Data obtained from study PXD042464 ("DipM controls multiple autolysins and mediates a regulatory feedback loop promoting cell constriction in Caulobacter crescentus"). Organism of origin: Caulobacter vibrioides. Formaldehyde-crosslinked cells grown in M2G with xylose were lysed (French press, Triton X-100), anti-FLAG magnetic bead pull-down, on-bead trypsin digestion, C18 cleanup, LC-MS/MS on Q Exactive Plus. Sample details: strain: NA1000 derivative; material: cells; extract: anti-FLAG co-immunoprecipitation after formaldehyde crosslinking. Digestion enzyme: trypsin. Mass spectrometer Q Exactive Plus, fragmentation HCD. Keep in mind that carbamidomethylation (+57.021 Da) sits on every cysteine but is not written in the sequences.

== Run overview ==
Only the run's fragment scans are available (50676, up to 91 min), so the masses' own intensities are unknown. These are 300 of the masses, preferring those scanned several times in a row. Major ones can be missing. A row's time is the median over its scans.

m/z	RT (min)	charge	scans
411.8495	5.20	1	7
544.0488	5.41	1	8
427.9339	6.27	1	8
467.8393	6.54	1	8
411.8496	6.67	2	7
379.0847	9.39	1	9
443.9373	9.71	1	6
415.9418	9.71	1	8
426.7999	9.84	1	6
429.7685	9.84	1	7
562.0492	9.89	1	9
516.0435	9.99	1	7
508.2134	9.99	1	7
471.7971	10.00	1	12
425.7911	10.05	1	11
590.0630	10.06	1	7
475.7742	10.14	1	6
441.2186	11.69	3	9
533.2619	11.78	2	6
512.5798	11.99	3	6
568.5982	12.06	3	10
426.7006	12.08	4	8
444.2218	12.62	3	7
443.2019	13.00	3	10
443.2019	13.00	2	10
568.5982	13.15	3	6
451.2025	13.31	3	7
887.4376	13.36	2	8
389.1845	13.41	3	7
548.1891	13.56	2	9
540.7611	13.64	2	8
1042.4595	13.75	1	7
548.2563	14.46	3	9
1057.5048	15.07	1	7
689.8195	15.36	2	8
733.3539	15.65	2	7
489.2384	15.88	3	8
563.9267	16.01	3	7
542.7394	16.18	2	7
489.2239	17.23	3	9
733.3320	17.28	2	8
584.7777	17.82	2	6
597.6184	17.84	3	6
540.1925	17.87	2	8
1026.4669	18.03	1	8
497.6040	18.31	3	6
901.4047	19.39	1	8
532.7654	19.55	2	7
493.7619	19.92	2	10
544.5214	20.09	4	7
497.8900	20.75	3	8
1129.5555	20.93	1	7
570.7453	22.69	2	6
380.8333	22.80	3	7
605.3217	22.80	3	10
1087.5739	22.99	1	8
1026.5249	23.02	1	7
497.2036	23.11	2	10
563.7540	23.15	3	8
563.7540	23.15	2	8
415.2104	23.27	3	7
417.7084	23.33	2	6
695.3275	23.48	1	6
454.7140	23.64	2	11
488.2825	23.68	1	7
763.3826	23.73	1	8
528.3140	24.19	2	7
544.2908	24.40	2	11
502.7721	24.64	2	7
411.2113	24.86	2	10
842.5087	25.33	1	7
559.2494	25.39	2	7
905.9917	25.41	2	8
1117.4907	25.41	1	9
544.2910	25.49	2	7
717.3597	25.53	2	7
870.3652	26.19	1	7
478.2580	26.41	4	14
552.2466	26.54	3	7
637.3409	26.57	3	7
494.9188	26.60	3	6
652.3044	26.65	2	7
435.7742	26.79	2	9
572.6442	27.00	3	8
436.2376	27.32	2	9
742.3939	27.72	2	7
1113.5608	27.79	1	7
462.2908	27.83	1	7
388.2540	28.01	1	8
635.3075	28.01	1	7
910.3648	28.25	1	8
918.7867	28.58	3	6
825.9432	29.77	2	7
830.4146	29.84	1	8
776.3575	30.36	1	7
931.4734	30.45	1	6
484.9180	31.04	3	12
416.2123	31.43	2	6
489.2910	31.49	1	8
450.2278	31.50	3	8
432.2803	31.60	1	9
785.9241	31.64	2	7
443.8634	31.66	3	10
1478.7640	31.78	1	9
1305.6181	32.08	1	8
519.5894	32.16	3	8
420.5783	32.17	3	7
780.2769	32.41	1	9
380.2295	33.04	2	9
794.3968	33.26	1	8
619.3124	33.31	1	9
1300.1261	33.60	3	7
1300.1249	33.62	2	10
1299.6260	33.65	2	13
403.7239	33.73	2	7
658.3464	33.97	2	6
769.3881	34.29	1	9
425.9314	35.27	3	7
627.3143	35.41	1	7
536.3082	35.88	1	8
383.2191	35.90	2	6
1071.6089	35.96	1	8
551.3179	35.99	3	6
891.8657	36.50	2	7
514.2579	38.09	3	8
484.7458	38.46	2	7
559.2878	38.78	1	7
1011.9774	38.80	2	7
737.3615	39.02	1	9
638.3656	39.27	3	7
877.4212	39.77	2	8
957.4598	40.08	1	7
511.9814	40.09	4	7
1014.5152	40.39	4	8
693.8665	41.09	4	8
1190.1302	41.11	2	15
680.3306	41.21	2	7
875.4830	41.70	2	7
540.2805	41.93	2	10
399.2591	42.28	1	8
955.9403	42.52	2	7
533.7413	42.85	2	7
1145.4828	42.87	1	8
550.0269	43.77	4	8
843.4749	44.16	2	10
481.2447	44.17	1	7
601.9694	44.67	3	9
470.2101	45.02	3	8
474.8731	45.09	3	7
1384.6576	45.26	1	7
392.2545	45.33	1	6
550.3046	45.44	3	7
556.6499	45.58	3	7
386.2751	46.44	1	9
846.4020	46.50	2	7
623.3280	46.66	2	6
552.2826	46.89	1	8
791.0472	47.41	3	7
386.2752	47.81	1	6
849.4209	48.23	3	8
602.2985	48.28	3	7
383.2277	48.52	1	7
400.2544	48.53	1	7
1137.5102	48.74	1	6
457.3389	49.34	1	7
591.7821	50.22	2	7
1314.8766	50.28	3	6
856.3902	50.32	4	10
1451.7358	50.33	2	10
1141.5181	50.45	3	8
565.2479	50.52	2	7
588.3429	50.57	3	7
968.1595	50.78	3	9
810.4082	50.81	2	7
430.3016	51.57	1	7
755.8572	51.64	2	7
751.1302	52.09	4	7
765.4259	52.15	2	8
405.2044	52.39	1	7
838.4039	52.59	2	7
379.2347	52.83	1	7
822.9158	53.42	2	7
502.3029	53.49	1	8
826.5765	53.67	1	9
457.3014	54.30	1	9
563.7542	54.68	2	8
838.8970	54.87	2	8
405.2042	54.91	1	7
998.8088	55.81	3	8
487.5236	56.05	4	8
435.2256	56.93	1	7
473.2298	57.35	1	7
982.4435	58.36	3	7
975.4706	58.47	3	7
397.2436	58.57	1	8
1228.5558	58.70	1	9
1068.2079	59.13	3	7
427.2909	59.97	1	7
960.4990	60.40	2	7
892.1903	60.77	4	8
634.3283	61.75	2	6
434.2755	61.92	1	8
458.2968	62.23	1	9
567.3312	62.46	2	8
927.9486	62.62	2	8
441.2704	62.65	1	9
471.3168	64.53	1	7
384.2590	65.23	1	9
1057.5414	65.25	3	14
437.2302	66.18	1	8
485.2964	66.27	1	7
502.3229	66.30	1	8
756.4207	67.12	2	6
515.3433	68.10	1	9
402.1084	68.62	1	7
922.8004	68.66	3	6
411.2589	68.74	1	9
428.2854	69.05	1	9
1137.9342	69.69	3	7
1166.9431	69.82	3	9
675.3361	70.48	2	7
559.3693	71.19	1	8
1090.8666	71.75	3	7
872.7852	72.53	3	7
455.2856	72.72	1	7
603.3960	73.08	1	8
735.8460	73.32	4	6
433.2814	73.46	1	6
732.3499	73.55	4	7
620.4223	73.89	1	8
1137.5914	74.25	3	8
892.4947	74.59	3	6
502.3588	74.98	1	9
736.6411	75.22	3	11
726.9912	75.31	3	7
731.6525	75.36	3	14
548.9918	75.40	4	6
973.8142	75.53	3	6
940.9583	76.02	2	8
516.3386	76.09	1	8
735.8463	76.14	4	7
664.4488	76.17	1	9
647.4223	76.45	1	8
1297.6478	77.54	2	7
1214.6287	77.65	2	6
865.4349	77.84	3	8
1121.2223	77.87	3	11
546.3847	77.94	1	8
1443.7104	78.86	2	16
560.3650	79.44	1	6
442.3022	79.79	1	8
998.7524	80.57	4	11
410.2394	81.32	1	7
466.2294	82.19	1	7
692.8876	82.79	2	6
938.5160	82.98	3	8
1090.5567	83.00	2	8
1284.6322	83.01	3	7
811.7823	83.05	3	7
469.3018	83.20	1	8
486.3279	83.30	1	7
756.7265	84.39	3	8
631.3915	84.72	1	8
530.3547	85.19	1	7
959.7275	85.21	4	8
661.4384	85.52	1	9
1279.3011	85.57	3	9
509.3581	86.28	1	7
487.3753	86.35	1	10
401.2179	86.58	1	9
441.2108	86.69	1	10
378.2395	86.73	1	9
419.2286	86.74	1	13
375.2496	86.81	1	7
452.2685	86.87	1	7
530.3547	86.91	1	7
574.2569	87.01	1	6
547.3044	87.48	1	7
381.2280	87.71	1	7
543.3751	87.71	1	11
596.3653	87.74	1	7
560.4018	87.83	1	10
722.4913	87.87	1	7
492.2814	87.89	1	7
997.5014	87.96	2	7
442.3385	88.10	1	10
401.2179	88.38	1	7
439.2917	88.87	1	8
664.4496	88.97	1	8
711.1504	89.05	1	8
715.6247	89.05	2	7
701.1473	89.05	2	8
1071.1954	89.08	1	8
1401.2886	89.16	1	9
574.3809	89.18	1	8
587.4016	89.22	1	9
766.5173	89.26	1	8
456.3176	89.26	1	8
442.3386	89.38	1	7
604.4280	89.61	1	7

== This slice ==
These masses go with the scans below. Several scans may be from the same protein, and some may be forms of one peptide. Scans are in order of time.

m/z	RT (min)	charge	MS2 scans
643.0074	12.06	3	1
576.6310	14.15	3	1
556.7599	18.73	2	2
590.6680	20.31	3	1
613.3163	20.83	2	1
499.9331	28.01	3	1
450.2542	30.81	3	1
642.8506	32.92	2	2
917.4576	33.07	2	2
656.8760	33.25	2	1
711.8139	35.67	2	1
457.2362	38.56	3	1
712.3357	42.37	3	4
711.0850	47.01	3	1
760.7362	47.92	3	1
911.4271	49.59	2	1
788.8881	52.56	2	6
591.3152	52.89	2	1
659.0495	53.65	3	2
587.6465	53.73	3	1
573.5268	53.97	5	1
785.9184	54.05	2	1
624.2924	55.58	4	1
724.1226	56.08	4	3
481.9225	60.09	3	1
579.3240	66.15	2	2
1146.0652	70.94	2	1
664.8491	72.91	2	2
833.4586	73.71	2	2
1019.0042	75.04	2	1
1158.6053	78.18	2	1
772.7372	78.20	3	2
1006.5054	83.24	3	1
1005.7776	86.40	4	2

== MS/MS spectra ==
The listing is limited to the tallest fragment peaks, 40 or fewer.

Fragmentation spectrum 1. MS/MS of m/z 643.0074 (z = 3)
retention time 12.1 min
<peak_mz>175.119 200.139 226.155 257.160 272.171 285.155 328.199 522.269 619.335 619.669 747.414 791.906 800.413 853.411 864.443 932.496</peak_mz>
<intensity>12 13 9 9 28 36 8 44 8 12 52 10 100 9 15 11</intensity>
Interpretation: AKGAPGQGSIQGQPKPYSR
Chance of being right: 0.90
Alternative assignments: none found
Protein: peptidylprolyl isomerase (CCNA_01030, A0A0H3C5B3)
What each peak is:
175.119,y1
200.139,b2
226.155,internal PK
257.160,b3
328.199,b4
522.269,y4
619.335,y18^3
619.669,y18^3+i
747.414,y6
791.906,y15-17^2
800.413,y15^2
864.443,y17^2
932.496,y8

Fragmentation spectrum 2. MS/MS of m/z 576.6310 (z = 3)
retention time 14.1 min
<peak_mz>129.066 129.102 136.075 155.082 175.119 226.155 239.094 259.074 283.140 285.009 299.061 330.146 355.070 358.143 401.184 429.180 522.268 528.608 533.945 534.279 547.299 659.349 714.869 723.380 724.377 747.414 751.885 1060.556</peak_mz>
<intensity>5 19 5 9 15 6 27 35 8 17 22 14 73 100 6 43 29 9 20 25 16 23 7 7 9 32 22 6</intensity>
Relative to scan 1, the neutral mass is about 199.13 Da lighter. Recurring here: scan 1's y1, y4 and y6. Shifted by that mass: scan 1's b4 to 129.066 (b2 here).
Interpretation: GAPGQGSIQGQPKPYSR
Chance of being right: 0.99
Alternative assignments: none found
Protein: peptidylprolyl isomerase (CCNA_01030, A0A0H3C5B3)
What each peak is:
129.066,b2
136.075,imm(Y)
175.119,y1
283.140,b4
522.268,y4
533.945,y15^3
534.279,y15^3+i
659.349,y12^2
714.869,y13-17^2
723.380,y13^2
747.414,y6
751.885,y14^2
1060.556,y9

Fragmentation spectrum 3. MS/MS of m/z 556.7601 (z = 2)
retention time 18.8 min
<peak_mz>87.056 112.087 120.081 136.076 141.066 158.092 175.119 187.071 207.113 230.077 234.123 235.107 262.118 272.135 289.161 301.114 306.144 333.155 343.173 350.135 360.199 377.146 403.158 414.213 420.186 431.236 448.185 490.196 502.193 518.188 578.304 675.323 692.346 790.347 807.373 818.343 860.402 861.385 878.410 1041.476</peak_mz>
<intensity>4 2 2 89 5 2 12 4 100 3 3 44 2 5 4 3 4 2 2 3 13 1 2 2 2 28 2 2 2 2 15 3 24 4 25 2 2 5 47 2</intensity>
Interpretation: AYADNFAANR
Chance of being right: 0.99
Alternative assignments: none found
Protein: Electron transport complex I subunit, NADH-ubiquinone oxidoreductase (CCNA_01453, A0A0H3C847)
What each peak is:
87.056,imm(N)
112.087,imm(R-17)
120.081,imm(F)
136.076,imm(Y)
158.092,y1-17
175.119,y1
187.071,internal AD
207.113,a2
230.077,internal DN
234.123,internal NF-28
235.107,b2
262.118,internal NF
272.135,y2-17
289.161,y2
301.114,internal ADN
306.144,b3
333.155,internal NFA
343.173,y3-17
350.135,internal YAD
360.199,y3
377.146,internal DNF
403.158,b4-18
414.213,y4-17
431.236,y4
448.185,internal ADNF
518.188,b5-17
578.304,y5
675.323,y6-17
692.346,y6
790.347,y7-17
807.373,y7
860.402,y8-18
861.385,y8-17
878.410,y8
1041.476,y9

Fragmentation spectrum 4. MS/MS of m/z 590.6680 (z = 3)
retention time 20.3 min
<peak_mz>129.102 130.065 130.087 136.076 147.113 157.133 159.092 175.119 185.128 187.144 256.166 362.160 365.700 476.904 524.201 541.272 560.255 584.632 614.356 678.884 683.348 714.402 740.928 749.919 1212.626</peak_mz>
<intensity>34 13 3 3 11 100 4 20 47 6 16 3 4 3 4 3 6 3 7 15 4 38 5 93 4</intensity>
Interpretation: no confident match

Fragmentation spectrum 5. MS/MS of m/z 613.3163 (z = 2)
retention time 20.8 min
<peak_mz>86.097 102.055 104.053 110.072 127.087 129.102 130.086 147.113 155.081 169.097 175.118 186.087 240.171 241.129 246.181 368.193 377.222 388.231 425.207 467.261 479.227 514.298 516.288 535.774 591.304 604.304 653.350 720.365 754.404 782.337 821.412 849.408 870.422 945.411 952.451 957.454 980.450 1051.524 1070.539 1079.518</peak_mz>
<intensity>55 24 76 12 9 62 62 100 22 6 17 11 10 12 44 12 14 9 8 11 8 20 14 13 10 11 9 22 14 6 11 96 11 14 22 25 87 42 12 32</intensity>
Interpretation: TRFVSEEMVK
Chance of being right: 0.99
Alternative assignments: none found
Protein: Electron transfer flavoprotein subunit alpha (CCNA_00763, A0A0H3C7R1)
What each peak is:
102.055,imm(E)
104.053,imm(M)
129.102,y1-18
130.086,y1-17
147.113,y1
241.129,b2-17
246.181,y2
377.222,y3
425.207,b7^2
604.304,parent-18^2
720.365,b6
821.412,y7
849.408,b7
952.451,a8
980.450,b8
1051.524,a9
1079.518,b9

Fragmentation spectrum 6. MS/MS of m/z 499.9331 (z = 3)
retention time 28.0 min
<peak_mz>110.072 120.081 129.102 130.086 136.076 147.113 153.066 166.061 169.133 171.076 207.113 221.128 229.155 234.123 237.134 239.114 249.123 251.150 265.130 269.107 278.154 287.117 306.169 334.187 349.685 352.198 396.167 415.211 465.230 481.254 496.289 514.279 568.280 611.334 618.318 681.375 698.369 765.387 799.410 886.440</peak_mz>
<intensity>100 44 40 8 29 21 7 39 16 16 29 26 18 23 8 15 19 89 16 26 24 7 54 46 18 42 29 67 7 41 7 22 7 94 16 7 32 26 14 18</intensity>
Interpretation: IHTFISTSPVHMK
Chance of being right: 0.99
Alternative assignments: none found
Protein: 2-isopropylmalate synthase (leuA, B8H607)
What each peak is:
110.072,imm(H)
120.081,imm(F)
129.102,y1-18
130.086,y1-17
147.113,y1
221.128,internal TF-28
237.134,internal VH
239.114,internal HT
249.123,internal TF
251.150,b2
269.107,internal HM
278.154,y2
306.169,y5^2
334.187,b3-18
349.685,y6^2
352.198,b3
415.211,y3
465.230,internal PVHM
481.254,b4-18
514.279,y4
611.334,y5
681.375,b6-18
698.369,y6
799.410,y7
886.440,y8

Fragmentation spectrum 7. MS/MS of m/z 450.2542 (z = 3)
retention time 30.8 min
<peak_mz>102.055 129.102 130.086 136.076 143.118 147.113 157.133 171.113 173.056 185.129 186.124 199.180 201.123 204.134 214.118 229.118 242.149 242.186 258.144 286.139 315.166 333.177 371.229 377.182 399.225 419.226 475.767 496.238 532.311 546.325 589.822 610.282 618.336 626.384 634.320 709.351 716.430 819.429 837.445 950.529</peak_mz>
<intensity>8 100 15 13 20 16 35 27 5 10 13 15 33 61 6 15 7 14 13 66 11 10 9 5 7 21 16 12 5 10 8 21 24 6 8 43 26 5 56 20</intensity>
Interpretation: LGDIIKVNYEGK
Chance of being right: 0.99
Alternative assignments: none found
Protein: Peptidyl-prolyl cis-trans isomerase (CCNA_02889, A0A0H3CBQ0)
What each peak is:
102.055,imm(E)
129.102,y1-18
130.086,y1-17
136.076,imm(Y)
143.118,a2
147.113,y1
171.113,b2
173.056,internal GD
186.124,y2-18
201.123,internal DI-28
204.134,y2
214.118,internal VN
229.118,internal DI
242.186,internal IK
258.144,a3
286.139,b3
315.166,y3-18
333.177,y3
371.229,a4
377.182,internal VNY
399.225,b4
419.226,y7^2
475.767,y8^2
496.238,y4
532.311,y9^2
589.822,y10^2
610.282,y5
618.336,y11^2
709.351,y6
819.429,y7-18
837.445,y7
950.529,y8

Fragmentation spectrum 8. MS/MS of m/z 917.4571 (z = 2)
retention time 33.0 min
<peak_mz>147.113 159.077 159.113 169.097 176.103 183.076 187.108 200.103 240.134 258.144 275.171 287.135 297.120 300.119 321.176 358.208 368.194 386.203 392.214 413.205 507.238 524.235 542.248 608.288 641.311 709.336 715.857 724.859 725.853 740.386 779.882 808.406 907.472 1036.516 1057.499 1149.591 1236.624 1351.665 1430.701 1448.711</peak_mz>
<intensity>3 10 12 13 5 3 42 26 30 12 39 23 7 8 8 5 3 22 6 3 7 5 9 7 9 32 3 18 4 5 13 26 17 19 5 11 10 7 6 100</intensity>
Interpretation: VSAQPDSLEVVTTDASSK
Chance of being right: 0.99
Alternative assignments: none found
Protein: Pyruvate kinase (CCNA_02130, A0A0H3C915)
What each peak is:
147.113,y1
159.077,internal SA
159.113,a2
169.097,b2-18
187.108,b2
200.103,internal AQ
240.134,b3-18
258.144,b3
287.135,internal SAQ
300.119,internal PDS
321.176,y3
358.208,a4
368.194,b4-18
386.203,b4
392.214,y4
413.205,internal PDSL
507.238,y5
542.248,internal PDSLE
608.288,y6
641.311,internal PDSLEV
709.336,y7
715.857,y14-18^2
724.859,y14^2
779.882,y15-18^2
808.406,y8
907.472,y9
1036.516,y10
1149.591,y11
1236.624,y12
1351.665,y13
1430.701,y14-18
1448.711,y14

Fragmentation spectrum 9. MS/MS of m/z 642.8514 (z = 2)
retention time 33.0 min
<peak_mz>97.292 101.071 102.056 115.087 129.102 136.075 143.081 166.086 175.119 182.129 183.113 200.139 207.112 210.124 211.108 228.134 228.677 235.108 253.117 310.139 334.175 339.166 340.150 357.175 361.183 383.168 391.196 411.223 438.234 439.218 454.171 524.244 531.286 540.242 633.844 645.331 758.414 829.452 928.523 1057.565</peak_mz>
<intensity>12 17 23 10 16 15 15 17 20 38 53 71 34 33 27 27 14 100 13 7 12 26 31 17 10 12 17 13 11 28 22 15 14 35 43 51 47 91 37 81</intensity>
Interpretation: QVEVAINGIGER
Chance of being right: 0.99
Alternative assignments: none found
Protein: 2-isopropylmalate synthase (leuA, B8H607)
What each peak is:
101.071,a1
102.056,imm(E)
175.119,y1
200.139,a2
210.124,b2-18
211.108,b2-17
228.134,b2
339.166,b3-18
340.150,b3-17
357.175,b3
361.183,y3
438.234,b4-18
439.218,b4-17
531.286,y5
633.844,parent-18^2
645.331,y6
758.414,y7
829.452,y8
928.523,y9
1057.565,y10

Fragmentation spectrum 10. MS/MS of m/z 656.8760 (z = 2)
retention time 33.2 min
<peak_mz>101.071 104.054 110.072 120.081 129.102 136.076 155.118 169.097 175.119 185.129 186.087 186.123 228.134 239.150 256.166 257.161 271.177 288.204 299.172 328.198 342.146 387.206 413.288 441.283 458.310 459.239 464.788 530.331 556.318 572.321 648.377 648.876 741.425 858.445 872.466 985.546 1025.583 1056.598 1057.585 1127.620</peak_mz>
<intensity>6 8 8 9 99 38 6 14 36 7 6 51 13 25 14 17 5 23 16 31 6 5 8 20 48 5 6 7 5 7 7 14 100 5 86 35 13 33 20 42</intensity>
Interpretation: GKAAIMPADGLIR
Chance of being right: 0.99
Alternative assignments: none found
Protein: Peptidyl-prolyl cis-trans isomerase (CCNA_02889, A0A0H3CBQ0)
What each peak is:
104.054,imm(M)
169.097,b2-17
175.119,y1
185.129,internal AI
186.123,b2
239.150,b3-18
256.166,internal AAI
257.161,b3
271.177,y2-17
288.204,y2
328.198,b4
387.206,internal AAIM
413.288,a5
441.283,b5
458.310,y4
556.318,y5-17
572.321,b6
741.425,y7
872.466,y8
985.546,y9
1056.598,y10
1127.620,y11

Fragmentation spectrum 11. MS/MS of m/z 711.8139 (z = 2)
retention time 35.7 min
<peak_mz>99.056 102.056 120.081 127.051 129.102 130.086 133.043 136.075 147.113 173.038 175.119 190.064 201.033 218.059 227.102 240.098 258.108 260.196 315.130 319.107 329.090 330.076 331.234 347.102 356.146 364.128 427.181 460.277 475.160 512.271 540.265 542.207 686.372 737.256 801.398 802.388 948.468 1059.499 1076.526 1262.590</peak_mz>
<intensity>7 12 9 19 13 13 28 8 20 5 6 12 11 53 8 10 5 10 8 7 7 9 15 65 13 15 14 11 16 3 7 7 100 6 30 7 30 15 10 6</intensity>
Interpretation: CGEQFDPEEALK
Chance of being right: 0.99
Alternative assignments: none found
Protein: TIGR02300 family protein (CCNA_03705, A0A0H3CDT2)
What each peak is:
102.056,imm(E)
120.081,imm(F)
129.102,y1-18
130.086,y1-17
133.043,a1
147.113,y1
190.064,a2
218.059,b2
227.102,internal PE
240.098,internal EQ-18
258.108,internal EQ
260.196,y2
315.130,internal GEQ
319.107,a3
329.090,b3-18
331.234,y3
347.102,b3
356.146,internal PEE
427.181,internal PEEA
460.277,y4
475.160,b4
540.265,internal PEEAL
686.372,y6
737.256,b6
801.398,y7
948.468,y8
1059.499,y9-17
1076.526,y9
1262.590,y11

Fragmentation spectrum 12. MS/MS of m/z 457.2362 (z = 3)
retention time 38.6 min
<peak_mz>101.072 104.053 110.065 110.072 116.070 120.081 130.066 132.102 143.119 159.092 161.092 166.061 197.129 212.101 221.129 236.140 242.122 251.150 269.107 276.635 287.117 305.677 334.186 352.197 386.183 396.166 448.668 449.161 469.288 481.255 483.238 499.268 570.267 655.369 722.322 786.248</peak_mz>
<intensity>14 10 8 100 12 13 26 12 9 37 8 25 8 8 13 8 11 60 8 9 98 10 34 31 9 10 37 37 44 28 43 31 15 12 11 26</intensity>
Compared with scan 6, this peptide measures about 128.09 Da lighter. Recurring here: scan 6's b2 and b3. Shifted by that mass, divided by the ion's charge: that scan's y3 to 287.117 (y2 here), y4 to 386.183 (y3 here), y5 to 483.238 (y4 here), y5^2 to 242.122 (y4^2 here), y6 to 570.267 (y5 here).
Interpretation: IHTFISTSPVHM
Chance of being right: 0.99
Alternative assignments: none found
Protein: 2-isopropylmalate synthase (leuA, B8H607)
What each peak is:
104.053,imm(M)
110.072,imm(H)
120.081,imm(F)
197.129,internal PV
242.122,y4^2
251.150,b2
269.107,y2-18
276.635,y5-18^2
287.117,y2
334.186,b3-18
352.197,b3
386.183,y3
481.255,b4-18
483.238,y4
499.268,b4
570.267,y5

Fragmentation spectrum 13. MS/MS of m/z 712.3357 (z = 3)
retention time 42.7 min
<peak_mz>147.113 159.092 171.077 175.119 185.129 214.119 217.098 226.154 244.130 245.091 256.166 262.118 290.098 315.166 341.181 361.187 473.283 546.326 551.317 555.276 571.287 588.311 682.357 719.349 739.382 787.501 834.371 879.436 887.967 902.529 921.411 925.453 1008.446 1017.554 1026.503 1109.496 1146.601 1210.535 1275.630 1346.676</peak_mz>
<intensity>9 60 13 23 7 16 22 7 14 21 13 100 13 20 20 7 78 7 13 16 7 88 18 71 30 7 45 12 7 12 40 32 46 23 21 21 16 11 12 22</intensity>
Interpretation: KPDPLMGWTTSSDMN[Deamidated]GQIR
Chance of being right: 0.99
Alternative assignments: none found
Protein: Electron transport complex I subunit, NADH-ubiquinone oxidoreductase (CCNA_01453, A0A0H3C847)
What each peak is:
159.092,imm(W)
175.119,y1
226.154,b2
290.098,internal SSD
341.181,b3
361.187,b7-18^2
473.283,y4
551.317,b5
555.276,b10-18^2
571.287,y5-17
588.311,y5
682.357,b6
719.349,y6
739.382,b7
834.371,y7
921.411,y8
925.453,b8
1008.446,y9
1026.503,b9
1109.496,y10
1210.535,y11

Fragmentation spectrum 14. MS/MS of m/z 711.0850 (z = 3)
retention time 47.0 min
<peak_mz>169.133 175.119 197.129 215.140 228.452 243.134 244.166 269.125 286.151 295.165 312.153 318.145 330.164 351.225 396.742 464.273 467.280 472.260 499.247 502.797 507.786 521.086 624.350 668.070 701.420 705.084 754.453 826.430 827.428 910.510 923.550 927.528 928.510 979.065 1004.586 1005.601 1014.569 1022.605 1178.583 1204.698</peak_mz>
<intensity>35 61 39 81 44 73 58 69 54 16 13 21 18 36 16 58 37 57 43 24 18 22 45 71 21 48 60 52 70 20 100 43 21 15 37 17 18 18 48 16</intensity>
Interpretation: ERPLQPVLALSPEISAVRR
Chance of being right: 0.90
Alternative assignments: none found
Protein: Pyruvate kinase (CCNA_02130, A0A0H3C915)
What each peak is:
169.133,internal PV-28
175.119,y1
197.129,internal PV
215.140,internal EI-28
243.134,internal EI
269.125,b2-17
286.151,b2
330.164,internal EIS
351.225,y6^2
464.273,y8^2
467.280,b8^2
502.797,b9^2
507.786,y9^2
624.350,b5
668.070,y18^3
705.084,parent-18^3
754.453,y14^2
910.510,y8-17
923.550,y17^2
927.528,y8
979.065,b18^2
1004.586,b9
1014.569,y9
1204.698,b11

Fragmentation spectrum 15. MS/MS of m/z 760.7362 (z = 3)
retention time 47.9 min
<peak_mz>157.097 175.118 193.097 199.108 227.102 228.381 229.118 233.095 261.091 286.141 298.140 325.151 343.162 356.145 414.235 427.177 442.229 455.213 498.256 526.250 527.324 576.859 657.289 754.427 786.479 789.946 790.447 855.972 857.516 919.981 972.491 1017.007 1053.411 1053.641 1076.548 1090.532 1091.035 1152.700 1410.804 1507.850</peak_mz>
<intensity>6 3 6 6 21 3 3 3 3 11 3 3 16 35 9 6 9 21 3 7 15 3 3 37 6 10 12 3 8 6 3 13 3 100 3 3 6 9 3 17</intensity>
Interpretation: GDLGVEMAPEEVPVAQKEILR
Chance of being right: 0.99
Alternative assignments: none found
Protein: Pyruvate kinase (CCNA_02130, A0A0H3C915)
What each peak is:
157.097,internal GV
175.118,y1
199.108,internal PE-28
227.102,internal PE
229.118,internal DL
233.095,internal EM-28
261.091,internal EM
286.141,b3
298.140,internal APE
325.151,b4-18
343.162,b4
356.145,internal PEE
414.235,a5
442.229,b5
455.213,internal PEEV
527.324,y9^2
576.859,y10^2
754.427,y13^2
786.479,y6
789.946,y14^2
790.447,y14^2+i
857.516,y7
919.981,y16^2
1053.641,y9
1152.700,y10
1410.804,y12
1507.850,y13

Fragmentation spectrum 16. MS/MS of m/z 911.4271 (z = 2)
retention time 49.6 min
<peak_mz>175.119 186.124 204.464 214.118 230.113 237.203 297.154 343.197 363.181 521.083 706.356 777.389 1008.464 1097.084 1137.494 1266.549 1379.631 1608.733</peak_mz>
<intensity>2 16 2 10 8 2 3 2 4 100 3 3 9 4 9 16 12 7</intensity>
Interpretation: NVTQLEECAATLEGMR
Chance of being right: 0.99
Alternative assignments: none found
Protein: Lipoprotein (CCNA_01534, A0A0H3C865)
What each peak is:
175.119,y1
186.124,a2
214.118,b2
230.113,internal TQ
297.154,b3-18
343.197,internal TQL
363.181,y3
706.356,y6
777.389,y7
1008.464,y9
1137.494,y10
1266.549,y11
1379.631,y12
1608.733,y14

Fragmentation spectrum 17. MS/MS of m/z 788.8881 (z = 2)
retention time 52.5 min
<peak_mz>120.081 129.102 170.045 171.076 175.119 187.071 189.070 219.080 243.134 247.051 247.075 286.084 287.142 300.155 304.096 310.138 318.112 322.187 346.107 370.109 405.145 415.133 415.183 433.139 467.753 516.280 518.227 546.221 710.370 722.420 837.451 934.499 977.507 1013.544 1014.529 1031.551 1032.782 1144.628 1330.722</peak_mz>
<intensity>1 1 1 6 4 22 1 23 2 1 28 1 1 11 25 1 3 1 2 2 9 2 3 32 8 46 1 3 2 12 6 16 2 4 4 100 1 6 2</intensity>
Interpretation: DMGEIPPDSTLVFR
Chance of being right: 0.99
Alternative assignments: none found
Protein: Peptidyl-prolyl cis-trans isomerase (CCNA_02889, A0A0H3CBQ0)
What each peak is:
120.081,imm(F)
175.119,y1
187.071,internal GE
189.070,internal MG
219.080,a2
243.134,internal EI
247.075,b2
286.084,b3-18
300.155,internal GEI
304.096,b3
310.138,internal PPD
318.112,internal MGE
322.187,y2
405.145,a4
415.133,b4-18
433.139,b4
467.753,y8^2
516.280,y9^2
518.227,a5
546.221,b5
722.420,y6
837.451,y7
934.499,y8
1013.544,y9-18
1014.529,y9-17
1031.551,y9
1144.628,y10

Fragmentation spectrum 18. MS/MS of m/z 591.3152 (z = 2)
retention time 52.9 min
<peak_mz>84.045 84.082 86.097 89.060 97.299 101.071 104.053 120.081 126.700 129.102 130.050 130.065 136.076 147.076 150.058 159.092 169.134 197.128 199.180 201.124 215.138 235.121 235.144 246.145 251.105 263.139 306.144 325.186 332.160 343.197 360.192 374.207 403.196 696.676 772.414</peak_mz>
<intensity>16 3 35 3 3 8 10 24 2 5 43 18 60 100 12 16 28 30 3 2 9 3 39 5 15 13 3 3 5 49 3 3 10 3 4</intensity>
Interpretation: none found

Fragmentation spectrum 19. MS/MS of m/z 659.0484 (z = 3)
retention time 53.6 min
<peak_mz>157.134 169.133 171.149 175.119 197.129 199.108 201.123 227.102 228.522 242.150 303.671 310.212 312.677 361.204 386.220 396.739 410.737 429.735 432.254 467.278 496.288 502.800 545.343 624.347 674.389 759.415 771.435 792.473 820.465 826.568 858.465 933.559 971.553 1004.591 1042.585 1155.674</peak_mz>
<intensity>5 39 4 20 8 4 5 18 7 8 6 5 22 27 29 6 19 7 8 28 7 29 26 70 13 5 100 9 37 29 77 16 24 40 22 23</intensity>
Relative to scan 14, this peptide measures about 156.11 Da lighter. The peaks in common include that scan's b5, b8^2, b9, b9^2 and y1. Shifted by that mass, divided by the ion's charge: that scan's y8 to 771.435 (y7 here), y8^2 to 386.220 (y7^2 here), y9 to 858.465 (y8 here), y9^2 to 429.735 (y8^2 here).
Interpretation: ERPLQPVLALSPEISAVR
Chance of being right: 0.99
Alternative assignments: none found
Protein: Pyruvate kinase (CCNA_02130, A0A0H3C915)
What each peak is:
169.133,internal PV-28
175.119,y1
197.129,internal PV
199.108,internal PE-28
201.123,internal LS
227.102,internal PE
242.150,internal LQ
303.671,b5-18^2
310.212,internal PVL
312.677,b5^2
361.204,b6^2
386.220,y7^2
410.737,b7^2
429.735,y8^2
432.254,y4
467.278,b8^2
496.288,b4
502.800,b9^2
545.343,y5
624.347,b5
674.389,y6
771.435,y7
792.473,a7
820.465,b7
858.465,y8
933.559,b8
971.553,y9
1004.591,b9
1042.585,y10
1155.674,y11

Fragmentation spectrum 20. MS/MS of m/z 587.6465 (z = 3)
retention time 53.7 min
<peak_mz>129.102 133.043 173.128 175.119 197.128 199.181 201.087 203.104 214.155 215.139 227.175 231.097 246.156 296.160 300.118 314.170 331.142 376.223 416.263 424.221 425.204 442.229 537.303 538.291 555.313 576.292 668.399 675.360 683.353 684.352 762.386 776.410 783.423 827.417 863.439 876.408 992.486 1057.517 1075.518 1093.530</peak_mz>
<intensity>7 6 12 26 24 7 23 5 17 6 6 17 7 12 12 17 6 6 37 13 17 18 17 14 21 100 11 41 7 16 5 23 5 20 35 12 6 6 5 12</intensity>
Interpretation: QIAELITESTVCGLAR
Chance of being right: 0.99
Alternative assignments: none found
Protein: 2-isopropylmalate synthase (leuA, B8H607)
What each peak is:
133.043,imm(C(cam))
175.119,y1
197.128,internal IT-18
199.181,internal LI-28
201.087,internal AE
203.104,internal TE-28
214.155,a2
215.139,internal IT
227.175,internal LI
231.097,internal TE
246.156,y2
296.160,b3-17
314.170,internal IAE
331.142,internal CGL
416.263,y4
424.221,b4-18
425.204,b4-17
442.229,b4
537.303,b5-18
538.291,b5-17
555.313,b5
576.292,y5
668.399,b6
675.360,y6
776.410,y7
863.439,y8
992.486,y9
1075.518,y10-18
1093.530,y10

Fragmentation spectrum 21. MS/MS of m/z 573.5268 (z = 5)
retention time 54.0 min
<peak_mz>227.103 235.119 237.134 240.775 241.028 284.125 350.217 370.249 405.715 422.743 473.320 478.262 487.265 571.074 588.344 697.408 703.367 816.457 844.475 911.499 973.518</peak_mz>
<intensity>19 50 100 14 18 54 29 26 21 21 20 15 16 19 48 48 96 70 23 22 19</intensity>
Interpretation: VHLPHPEILTAMRPGATLLLDDGKLR
Chance of being right: 0.90
Alternative assignments: none found
Protein: Pyruvate kinase (CCNA_02130, A0A0H3C915)
What each peak is:
227.103,internal PE
235.119,internal PH
237.134,b2
350.217,b3
405.715,b7^2
473.320,y4
588.344,y5
703.367,y6
816.457,y7
911.499,b17^2

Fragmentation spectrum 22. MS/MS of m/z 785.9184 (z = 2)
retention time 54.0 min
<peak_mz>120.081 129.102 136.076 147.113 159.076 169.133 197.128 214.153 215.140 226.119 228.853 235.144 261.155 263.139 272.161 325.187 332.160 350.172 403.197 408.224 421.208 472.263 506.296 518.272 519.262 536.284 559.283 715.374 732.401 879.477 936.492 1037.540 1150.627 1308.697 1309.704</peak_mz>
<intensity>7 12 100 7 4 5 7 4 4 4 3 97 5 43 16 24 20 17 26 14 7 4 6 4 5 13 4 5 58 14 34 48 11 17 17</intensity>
Interpretation: YVSAITGFPVQFNK
Chance of being right: 0.99
Alternative assignments: none found
Protein: 2-isopropylmalate synthase (leuA, B8H607)
What each peak is:
120.081,imm(F)
129.102,y1-18
136.076,imm(Y)
147.113,y1
159.076,internal SA
169.133,internal PV-28
197.128,internal PV
215.140,internal IT
235.144,a2
261.155,y2
263.139,b2
272.161,internal SAI
325.187,internal PVQ
332.160,b3-18
350.172,b3
403.197,b4-18
408.224,y3
421.208,b4
518.272,y4-18
519.262,y4-17
536.284,y4
715.374,y6-17
732.401,y6
879.477,y7
936.492,b9
1037.540,y9
1150.627,y10
1308.697,y12
1309.704,y12+i

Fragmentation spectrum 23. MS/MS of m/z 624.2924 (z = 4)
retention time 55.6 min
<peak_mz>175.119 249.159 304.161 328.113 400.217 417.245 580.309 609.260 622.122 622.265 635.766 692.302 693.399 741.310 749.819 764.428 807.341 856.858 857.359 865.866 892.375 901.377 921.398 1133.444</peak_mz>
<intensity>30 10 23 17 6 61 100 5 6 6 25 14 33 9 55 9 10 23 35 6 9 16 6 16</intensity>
Interpretation: SRDWFDNPDHIDMTALYLER
Chance of being right: 0.99
Alternative assignments: none found
Protein: D-xylonate dehydratase (xylD, Q9A9Z2)
What each peak is:
175.119,y1
304.161,y2
400.217,y3-17
417.245,y3
580.309,y4
635.766,b10^2
693.399,y5
741.310,b12-17^2
749.819,b12^2
764.428,y6
807.341,b6
856.858,b14-18^2
857.359,b14-17^2
865.866,b14^2
892.375,b15-18^2
901.377,b15^2

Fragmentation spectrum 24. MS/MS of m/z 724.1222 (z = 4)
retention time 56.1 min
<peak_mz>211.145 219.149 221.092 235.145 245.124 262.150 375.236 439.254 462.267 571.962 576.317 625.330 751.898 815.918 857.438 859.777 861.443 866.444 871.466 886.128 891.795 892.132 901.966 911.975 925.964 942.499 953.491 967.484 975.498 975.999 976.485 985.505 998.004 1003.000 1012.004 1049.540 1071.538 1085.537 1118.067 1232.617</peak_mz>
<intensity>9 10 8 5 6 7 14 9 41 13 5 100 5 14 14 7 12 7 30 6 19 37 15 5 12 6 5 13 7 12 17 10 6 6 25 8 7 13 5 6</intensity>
Interpretation: GYPLLDHQFTPRPGAAETAFVYSISR
Chance of being right: 0.75
Alternative assignments: none found
What each peak is:
211.145,internal PL
221.092,b2
245.124,y2-17
262.150,y2
375.236,y3
439.254,internal PLLD
462.267,y4
576.317,internal PLLDH
625.330,y5
861.443,b16^2
871.466,y7
891.795,y24^3
892.132,y24^3+i
911.975,y17^2
925.964,b17^2
942.499,y8
967.484,b18-18^2
976.485,b18^2
985.505,y18^2
1003.000,b19-18^2
1012.004,b19^2
1049.540,y19^2
1085.537,b20^2
1118.067,y20^2

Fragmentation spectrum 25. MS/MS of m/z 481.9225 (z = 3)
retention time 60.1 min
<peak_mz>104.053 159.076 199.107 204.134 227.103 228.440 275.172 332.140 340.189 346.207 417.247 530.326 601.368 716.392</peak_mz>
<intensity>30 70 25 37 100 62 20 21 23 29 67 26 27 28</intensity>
Interpretation: SAVPELMDALAAAGK
Chance of being right: 0.99
Alternative assignments: none found
Protein: Electron transfer flavoprotein subunit alpha (CCNA_00763, A0A0H3C7R1)
What each peak is:
104.053,imm(M)
159.076,b2
199.107,internal PE-28
204.134,y2
227.103,internal PE
275.172,y3
340.189,internal PEL
346.207,y4
417.247,y5
530.326,y6
601.368,y7
716.392,y8

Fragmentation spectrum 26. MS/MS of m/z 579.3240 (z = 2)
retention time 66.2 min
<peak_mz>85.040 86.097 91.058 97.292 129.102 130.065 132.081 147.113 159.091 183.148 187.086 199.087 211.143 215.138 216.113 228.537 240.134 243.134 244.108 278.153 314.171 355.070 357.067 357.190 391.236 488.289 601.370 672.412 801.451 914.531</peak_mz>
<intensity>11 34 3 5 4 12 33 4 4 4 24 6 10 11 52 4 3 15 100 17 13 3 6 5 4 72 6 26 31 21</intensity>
Interpretation: GWLEALPLMK
Chance of being right: 0.99
Alternative assignments: none found
Protein: Peptidyl-prolyl cis-trans isomerase (CCNA_02889, A0A0H3CBQ0)
What each peak is:
86.097,imm(L/I)
129.102,y1-18
147.113,y1
159.091,imm(W)
183.148,internal LP-28
211.143,internal LP
215.138,internal LE-28
216.113,a2
243.134,internal LE
244.108,b2
278.153,y2
314.171,internal LEA
357.190,b3
391.236,y3
488.289,y4
601.370,y5
672.412,y6
801.451,y7
914.531,y8

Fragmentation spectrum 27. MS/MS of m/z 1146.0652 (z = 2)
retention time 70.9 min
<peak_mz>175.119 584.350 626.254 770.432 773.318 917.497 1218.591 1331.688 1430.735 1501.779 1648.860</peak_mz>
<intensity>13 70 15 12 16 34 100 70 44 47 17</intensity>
Interpretation: QASQNNFAVIGEDFWPQALR
Chance of being right: 0.90
Alternative assignments: none found
Protein: Aldo-keto reductase family protein (CCNA_02590, A0A0H3C9H2)
What each peak is:
175.119,y1
584.350,y5
626.254,b6-17
770.432,y6
773.318,b7-17
917.497,y7
1218.591,y10
1331.688,y11
1430.735,y12
1501.779,y13
1648.860,y14

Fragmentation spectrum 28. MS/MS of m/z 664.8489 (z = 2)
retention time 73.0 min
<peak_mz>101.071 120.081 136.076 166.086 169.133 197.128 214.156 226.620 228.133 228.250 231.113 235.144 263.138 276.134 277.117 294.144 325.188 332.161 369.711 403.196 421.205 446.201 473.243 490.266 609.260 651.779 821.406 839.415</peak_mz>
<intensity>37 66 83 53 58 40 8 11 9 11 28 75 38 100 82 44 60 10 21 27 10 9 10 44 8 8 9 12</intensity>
Compared with scan 22, this peptide measures about 242.14 Da lighter. Shared peaks include that scan's b2 and b4. Shifted by that mass: scan 22's y3 to 166.086 (y1 here), y4 to 294.144 (y2 here), y6 to 490.266 (y4 here).
Interpretation: YVSAITGFPVQF
Chance of being right: 0.90
Alternative assignments: none found
Protein: 2-isopropylmalate synthase (leuA, B8H607)
What each peak is:
101.071,imm(Q)
120.081,imm(F)
136.076,imm(Y)
166.086,y1
169.133,internal PV-28
197.128,internal PV
228.133,internal VQ
235.144,a2
263.138,b2
276.134,y2-18
277.117,y2-17
294.144,y2
325.188,internal PVQ
332.161,b3-18
403.196,b4-18
421.205,b4
473.243,y4-17
490.266,y4
821.406,b8-18
839.415,b8

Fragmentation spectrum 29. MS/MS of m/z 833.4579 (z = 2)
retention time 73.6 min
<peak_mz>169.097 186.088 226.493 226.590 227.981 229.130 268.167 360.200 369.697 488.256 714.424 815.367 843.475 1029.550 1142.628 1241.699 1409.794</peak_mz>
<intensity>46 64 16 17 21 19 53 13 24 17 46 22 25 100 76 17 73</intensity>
Interpretation: AGGAPAVLWELLQQGR
Chance of being right: 0.99
Alternative assignments: none found
Protein: D-xylonate dehydratase (xylD, Q9A9Z2)
What each peak is:
169.097,internal AP
186.088,b3
268.167,internal PAV
360.200,y3
488.256,y4
714.424,y6
843.475,y7
1029.550,y8
1142.628,y9
1241.699,y10
1409.794,y12

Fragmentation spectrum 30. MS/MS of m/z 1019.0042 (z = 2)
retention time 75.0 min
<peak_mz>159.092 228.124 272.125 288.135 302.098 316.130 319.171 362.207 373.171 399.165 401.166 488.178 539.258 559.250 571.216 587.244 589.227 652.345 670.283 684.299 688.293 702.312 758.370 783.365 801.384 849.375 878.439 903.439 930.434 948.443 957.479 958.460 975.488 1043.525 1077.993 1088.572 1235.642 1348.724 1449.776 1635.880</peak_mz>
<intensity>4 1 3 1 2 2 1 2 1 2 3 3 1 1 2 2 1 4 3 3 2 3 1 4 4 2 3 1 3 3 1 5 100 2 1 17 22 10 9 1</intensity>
Interpretation: VGDEWTLFIPPELGYGSR as its M+1 isotope
Chance of being right: 0.90
Alternative assignments: none found
Protein: Peptidyl-prolyl cis-trans isomerase (CCNA_02889, A0A0H3CBQ0)
What each peak is:
159.092,imm(W)
272.125,b3
288.135,internal WT
302.098,internal GDE
316.130,internal EW
319.171,y3
362.207,internal TLF
373.171,a4
401.166,b4
488.178,internal GDEW
539.258,y5
559.250,a5
587.244,b5
652.345,y6
670.283,b6-18
688.293,b6
783.365,b7-18
801.384,b7
878.439,y8
930.434,b8-18
948.443,b8
957.479,y9-18
958.460,y9-17
975.488,y9
1043.525,b9-18
1088.572,y10
1235.642,y11
1348.724,y12
1449.776,y13

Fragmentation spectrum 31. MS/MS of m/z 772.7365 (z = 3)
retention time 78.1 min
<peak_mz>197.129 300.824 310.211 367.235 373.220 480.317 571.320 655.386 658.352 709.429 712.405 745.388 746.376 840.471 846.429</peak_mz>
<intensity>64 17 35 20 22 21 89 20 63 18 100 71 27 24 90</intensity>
Interpretation: GIPVIVATQMLESMTSSPTPTR
Chance of being right: 0.90
Alternative assignments: none found
Protein: Pyruvate kinase (CCNA_02130, A0A0H3C915)
What each peak is:
197.129,internal PV
310.211,internal IPV
367.235,b4
373.220,y3
480.317,b5
571.320,y5
658.352,y6
745.388,y7
846.429,y8

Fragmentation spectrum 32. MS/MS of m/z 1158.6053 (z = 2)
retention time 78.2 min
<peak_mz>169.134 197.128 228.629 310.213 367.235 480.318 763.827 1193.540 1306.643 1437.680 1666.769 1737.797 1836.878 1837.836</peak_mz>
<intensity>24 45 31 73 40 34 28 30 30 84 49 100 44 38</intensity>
Interpretation: GIPVIVATQMLESMTSSPTPTR
Chance of being right: 0.90
Alternative assignments: none found
Protein: Pyruvate kinase (CCNA_02130, A0A0H3C915)
What each peak is:
169.134,internal PV-28
197.128,internal PV
310.213,internal IPV
367.235,b4
480.318,b5
1193.540,y11
1306.643,y12
1437.680,y13
1666.769,y15
1737.797,y16
1836.878,y17

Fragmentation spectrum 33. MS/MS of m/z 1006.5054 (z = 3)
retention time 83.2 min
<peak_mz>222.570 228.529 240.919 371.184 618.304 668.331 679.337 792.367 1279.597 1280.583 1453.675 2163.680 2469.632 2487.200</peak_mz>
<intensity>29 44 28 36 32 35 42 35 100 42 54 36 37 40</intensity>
Interpretation: GDIDPGLLANDLVTAVSSPYNLSSGWAER
Chance of being right: 0.60
Alternative assignments: none found
Protein: Aldo-keto reductase family protein (CCNA_02590, A0A0H3C9H2), if the peptide is right
What each peak is:
618.304,y5
668.331,b7
792.367,y7
1279.597,y11
1453.675,y13

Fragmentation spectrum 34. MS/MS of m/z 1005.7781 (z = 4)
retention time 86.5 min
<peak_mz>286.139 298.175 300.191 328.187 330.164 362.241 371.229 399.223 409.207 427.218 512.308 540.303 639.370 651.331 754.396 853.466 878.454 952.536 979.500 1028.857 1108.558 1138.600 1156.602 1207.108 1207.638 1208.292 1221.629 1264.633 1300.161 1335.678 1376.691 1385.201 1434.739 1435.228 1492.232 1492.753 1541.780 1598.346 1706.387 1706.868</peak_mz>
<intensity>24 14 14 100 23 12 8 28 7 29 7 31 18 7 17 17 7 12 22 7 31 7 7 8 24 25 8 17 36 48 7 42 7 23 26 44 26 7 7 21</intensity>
Interpretation: LDVAPISEIVDVVAADTFTRPIYAGNALETVQSSDSKK
Chance of being right: 0.99
Alternative assignments: none found
Protein: Electron transfer flavoprotein subunit alpha (CCNA_00763, A0A0H3C7R1)
What each peak is:
286.139,internal DVA
298.175,internal PIS
300.191,a3
328.187,b3
330.164,internal ISE
362.241,y3
371.229,a4
399.223,b4
427.218,internal PISE
540.303,internal PISEI
639.370,internal PISEIV
651.331,y6
878.454,y8
979.500,y9
1108.558,y10
1156.602,y21^2
1207.108,y22^2
1221.629,y11
1264.633,y23^2
1300.161,y24^2
1335.678,y25^2
1376.691,y26-17^2
1385.201,y26^2
1434.739,y27^2
1492.232,y28^2
1541.780,y29^2
1598.346,y30^2
1706.387,y32^2

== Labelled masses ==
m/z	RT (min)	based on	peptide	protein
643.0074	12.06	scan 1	AKGAPGQGSIQGQPKPYSR	peptidylprolyl isomerase (A0A0H3C5B3)
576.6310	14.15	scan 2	GAPGQGSIQGQPKPYSR	peptidylprolyl isomerase (A0A0H3C5B3)
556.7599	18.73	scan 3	AYADNFAANR	Electron transport complex I subunit, NADH-ubiquinone oxidoreductase (A0A0H3C847)
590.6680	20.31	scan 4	not assigned	-
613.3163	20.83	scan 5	TRFVSEEMVK	Electron transfer flavoprotein subunit alpha (A0A0H3C7R1)
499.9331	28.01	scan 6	IHTFISTSPVHMK	leuA
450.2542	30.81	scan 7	LGDIIKVNYEGK	Peptidyl-prolyl cis-trans isomerase (A0A0H3CBQ0)
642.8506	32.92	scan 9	QVEVAINGIGER	leuA
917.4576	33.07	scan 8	VSAQPDSLEVVTTDASSK	Pyruvate kinase (A0A0H3C915)
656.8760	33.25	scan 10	GKAAIMPADGLIR	Peptidyl-prolyl cis-trans isomerase (A0A0H3CBQ0)
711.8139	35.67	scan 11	CGEQFDPEEALK	TIGR02300 family protein (A0A0H3CDT2)
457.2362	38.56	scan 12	IHTFISTSPVHM	leuA
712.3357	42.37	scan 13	KPDPLMGWTTSSDMN[Deamidated]GQIR	Electron transport complex I subunit, NADH-ubiquinone oxidoreductase (A0A0H3C847)
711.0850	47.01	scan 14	ERPLQPVLALSPEISAVRR	Pyruvate kinase (A0A0H3C915)
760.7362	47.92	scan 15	GDLGVEMAPEEVPVAQKEILR	Pyruvate kinase (A0A0H3C915)
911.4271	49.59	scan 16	NVTQLEECAATLEGMR	Lipoprotein (A0A0H3C865)
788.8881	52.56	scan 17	DMGEIPPDSTLVFR	Peptidyl-prolyl cis-trans isomerase (A0A0H3CBQ0)
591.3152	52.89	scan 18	not assigned	-
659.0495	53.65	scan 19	ERPLQPVLALSPEISAVR	Pyruvate kinase (A0A0H3C915)
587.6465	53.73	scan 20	QIAELITESTVCGLAR	leuA
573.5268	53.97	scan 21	VHLPHPEILTAMRPGATLLLDDGKLR	Pyruvate kinase (A0A0H3C915)
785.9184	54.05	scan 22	YVSAITGFPVQFNK	leuA
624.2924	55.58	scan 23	SRDWFDNPDHIDMTALYLER	xylD
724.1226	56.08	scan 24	GYPLLDHQFTPRPGAAETAFVYSISR (uncertain)	-
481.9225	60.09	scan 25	SAVPELMDALAAAGK	Electron transfer flavoprotein subunit alpha (A0A0H3C7R1)
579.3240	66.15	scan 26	GWLEALPLMK	Peptidyl-prolyl cis-trans isomerase (A0A0H3CBQ0)
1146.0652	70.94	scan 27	QASQNNFAVIGEDFWPQALR	Aldo-keto reductase family protein (A0A0H3C9H2)
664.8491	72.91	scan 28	YVSAITGFPVQF	leuA
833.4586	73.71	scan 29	AGGAPAVLWELLQQGR	xylD
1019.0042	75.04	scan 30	VGDEWTLFIPPELGYGSR as its M+1 isotope	Peptidyl-prolyl cis-trans isomerase (A0A0H3CBQ0)
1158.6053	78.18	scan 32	GIPVIVATQMLESMTSSPTPTR	Pyruvate kinase (A0A0H3C915)
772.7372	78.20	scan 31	GIPVIVATQMLESMTSSPTPTR	Pyruvate kinase (A0A0H3C915)
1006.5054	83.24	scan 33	GDIDPGLLANDLVTAVSSPYNLSSGWAER (uncertain)	Aldo-keto reductase family protein (A0A0H3C9H2), if the peptide is right
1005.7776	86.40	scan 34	LDVAPISEIVDVVAADTFTRPIYAGNALETVQSSDSKK	Electron transfer flavoprotein subunit alpha (A0A0H3C7R1)

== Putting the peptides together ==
- Scans 1 and 2: 2 peptides of peptidylprolyl isomerase (CCNA_01030, A0A0H3C5B3). These scans cover residues 81-99 of its 205 residues.
- Scans 3 and 13: 2 peptides of Electron transport complex I subunit, NADH-ubiquinone oxidoreductase (CCNA_01453, A0A0H3C847). These scans cover residues 34-52 and 86-95 of its 101 residues.
- Scans 5, 25 and 34: 3 peptides of Electron transfer flavoprotein subunit alpha (CCNA_00763, A0A0H3C7R1). These scans cover residues 106-143, 174-183 and 299-313 of its 313 residues.
- Scans 6, 9, 12, 20, 22 and 28: 6 peptides of 2-isopropylmalate synthase (leuA, B8H607). These scans cover residues 70-85, 106-118, 234-245 and 282-295 of its 524 residues.
- Scans 7, 10, 17, 26 and 30: 5 peptides of Peptidyl-prolyl cis-trans isomerase (CCNA_02889, A0A0H3CBQ0). These scans cover residues 79-90 and 104-158 of its 168 residues.
- Scans 8, 14, 15, 19, 21, 31 and 32: 6 peptides of Pyruvate kinase (CCNA_02130, A0A0H3C915). These scans cover residues 107-132, 242-262, 268-289, 388-406 and 417-434 of its 476 residues.
- Scans 23 and 29: 2 peptides of D-xylonate dehydratase (xylD, Q9A9Z2). These scans cover residues 15-34 and 330-345 of its 595 residues.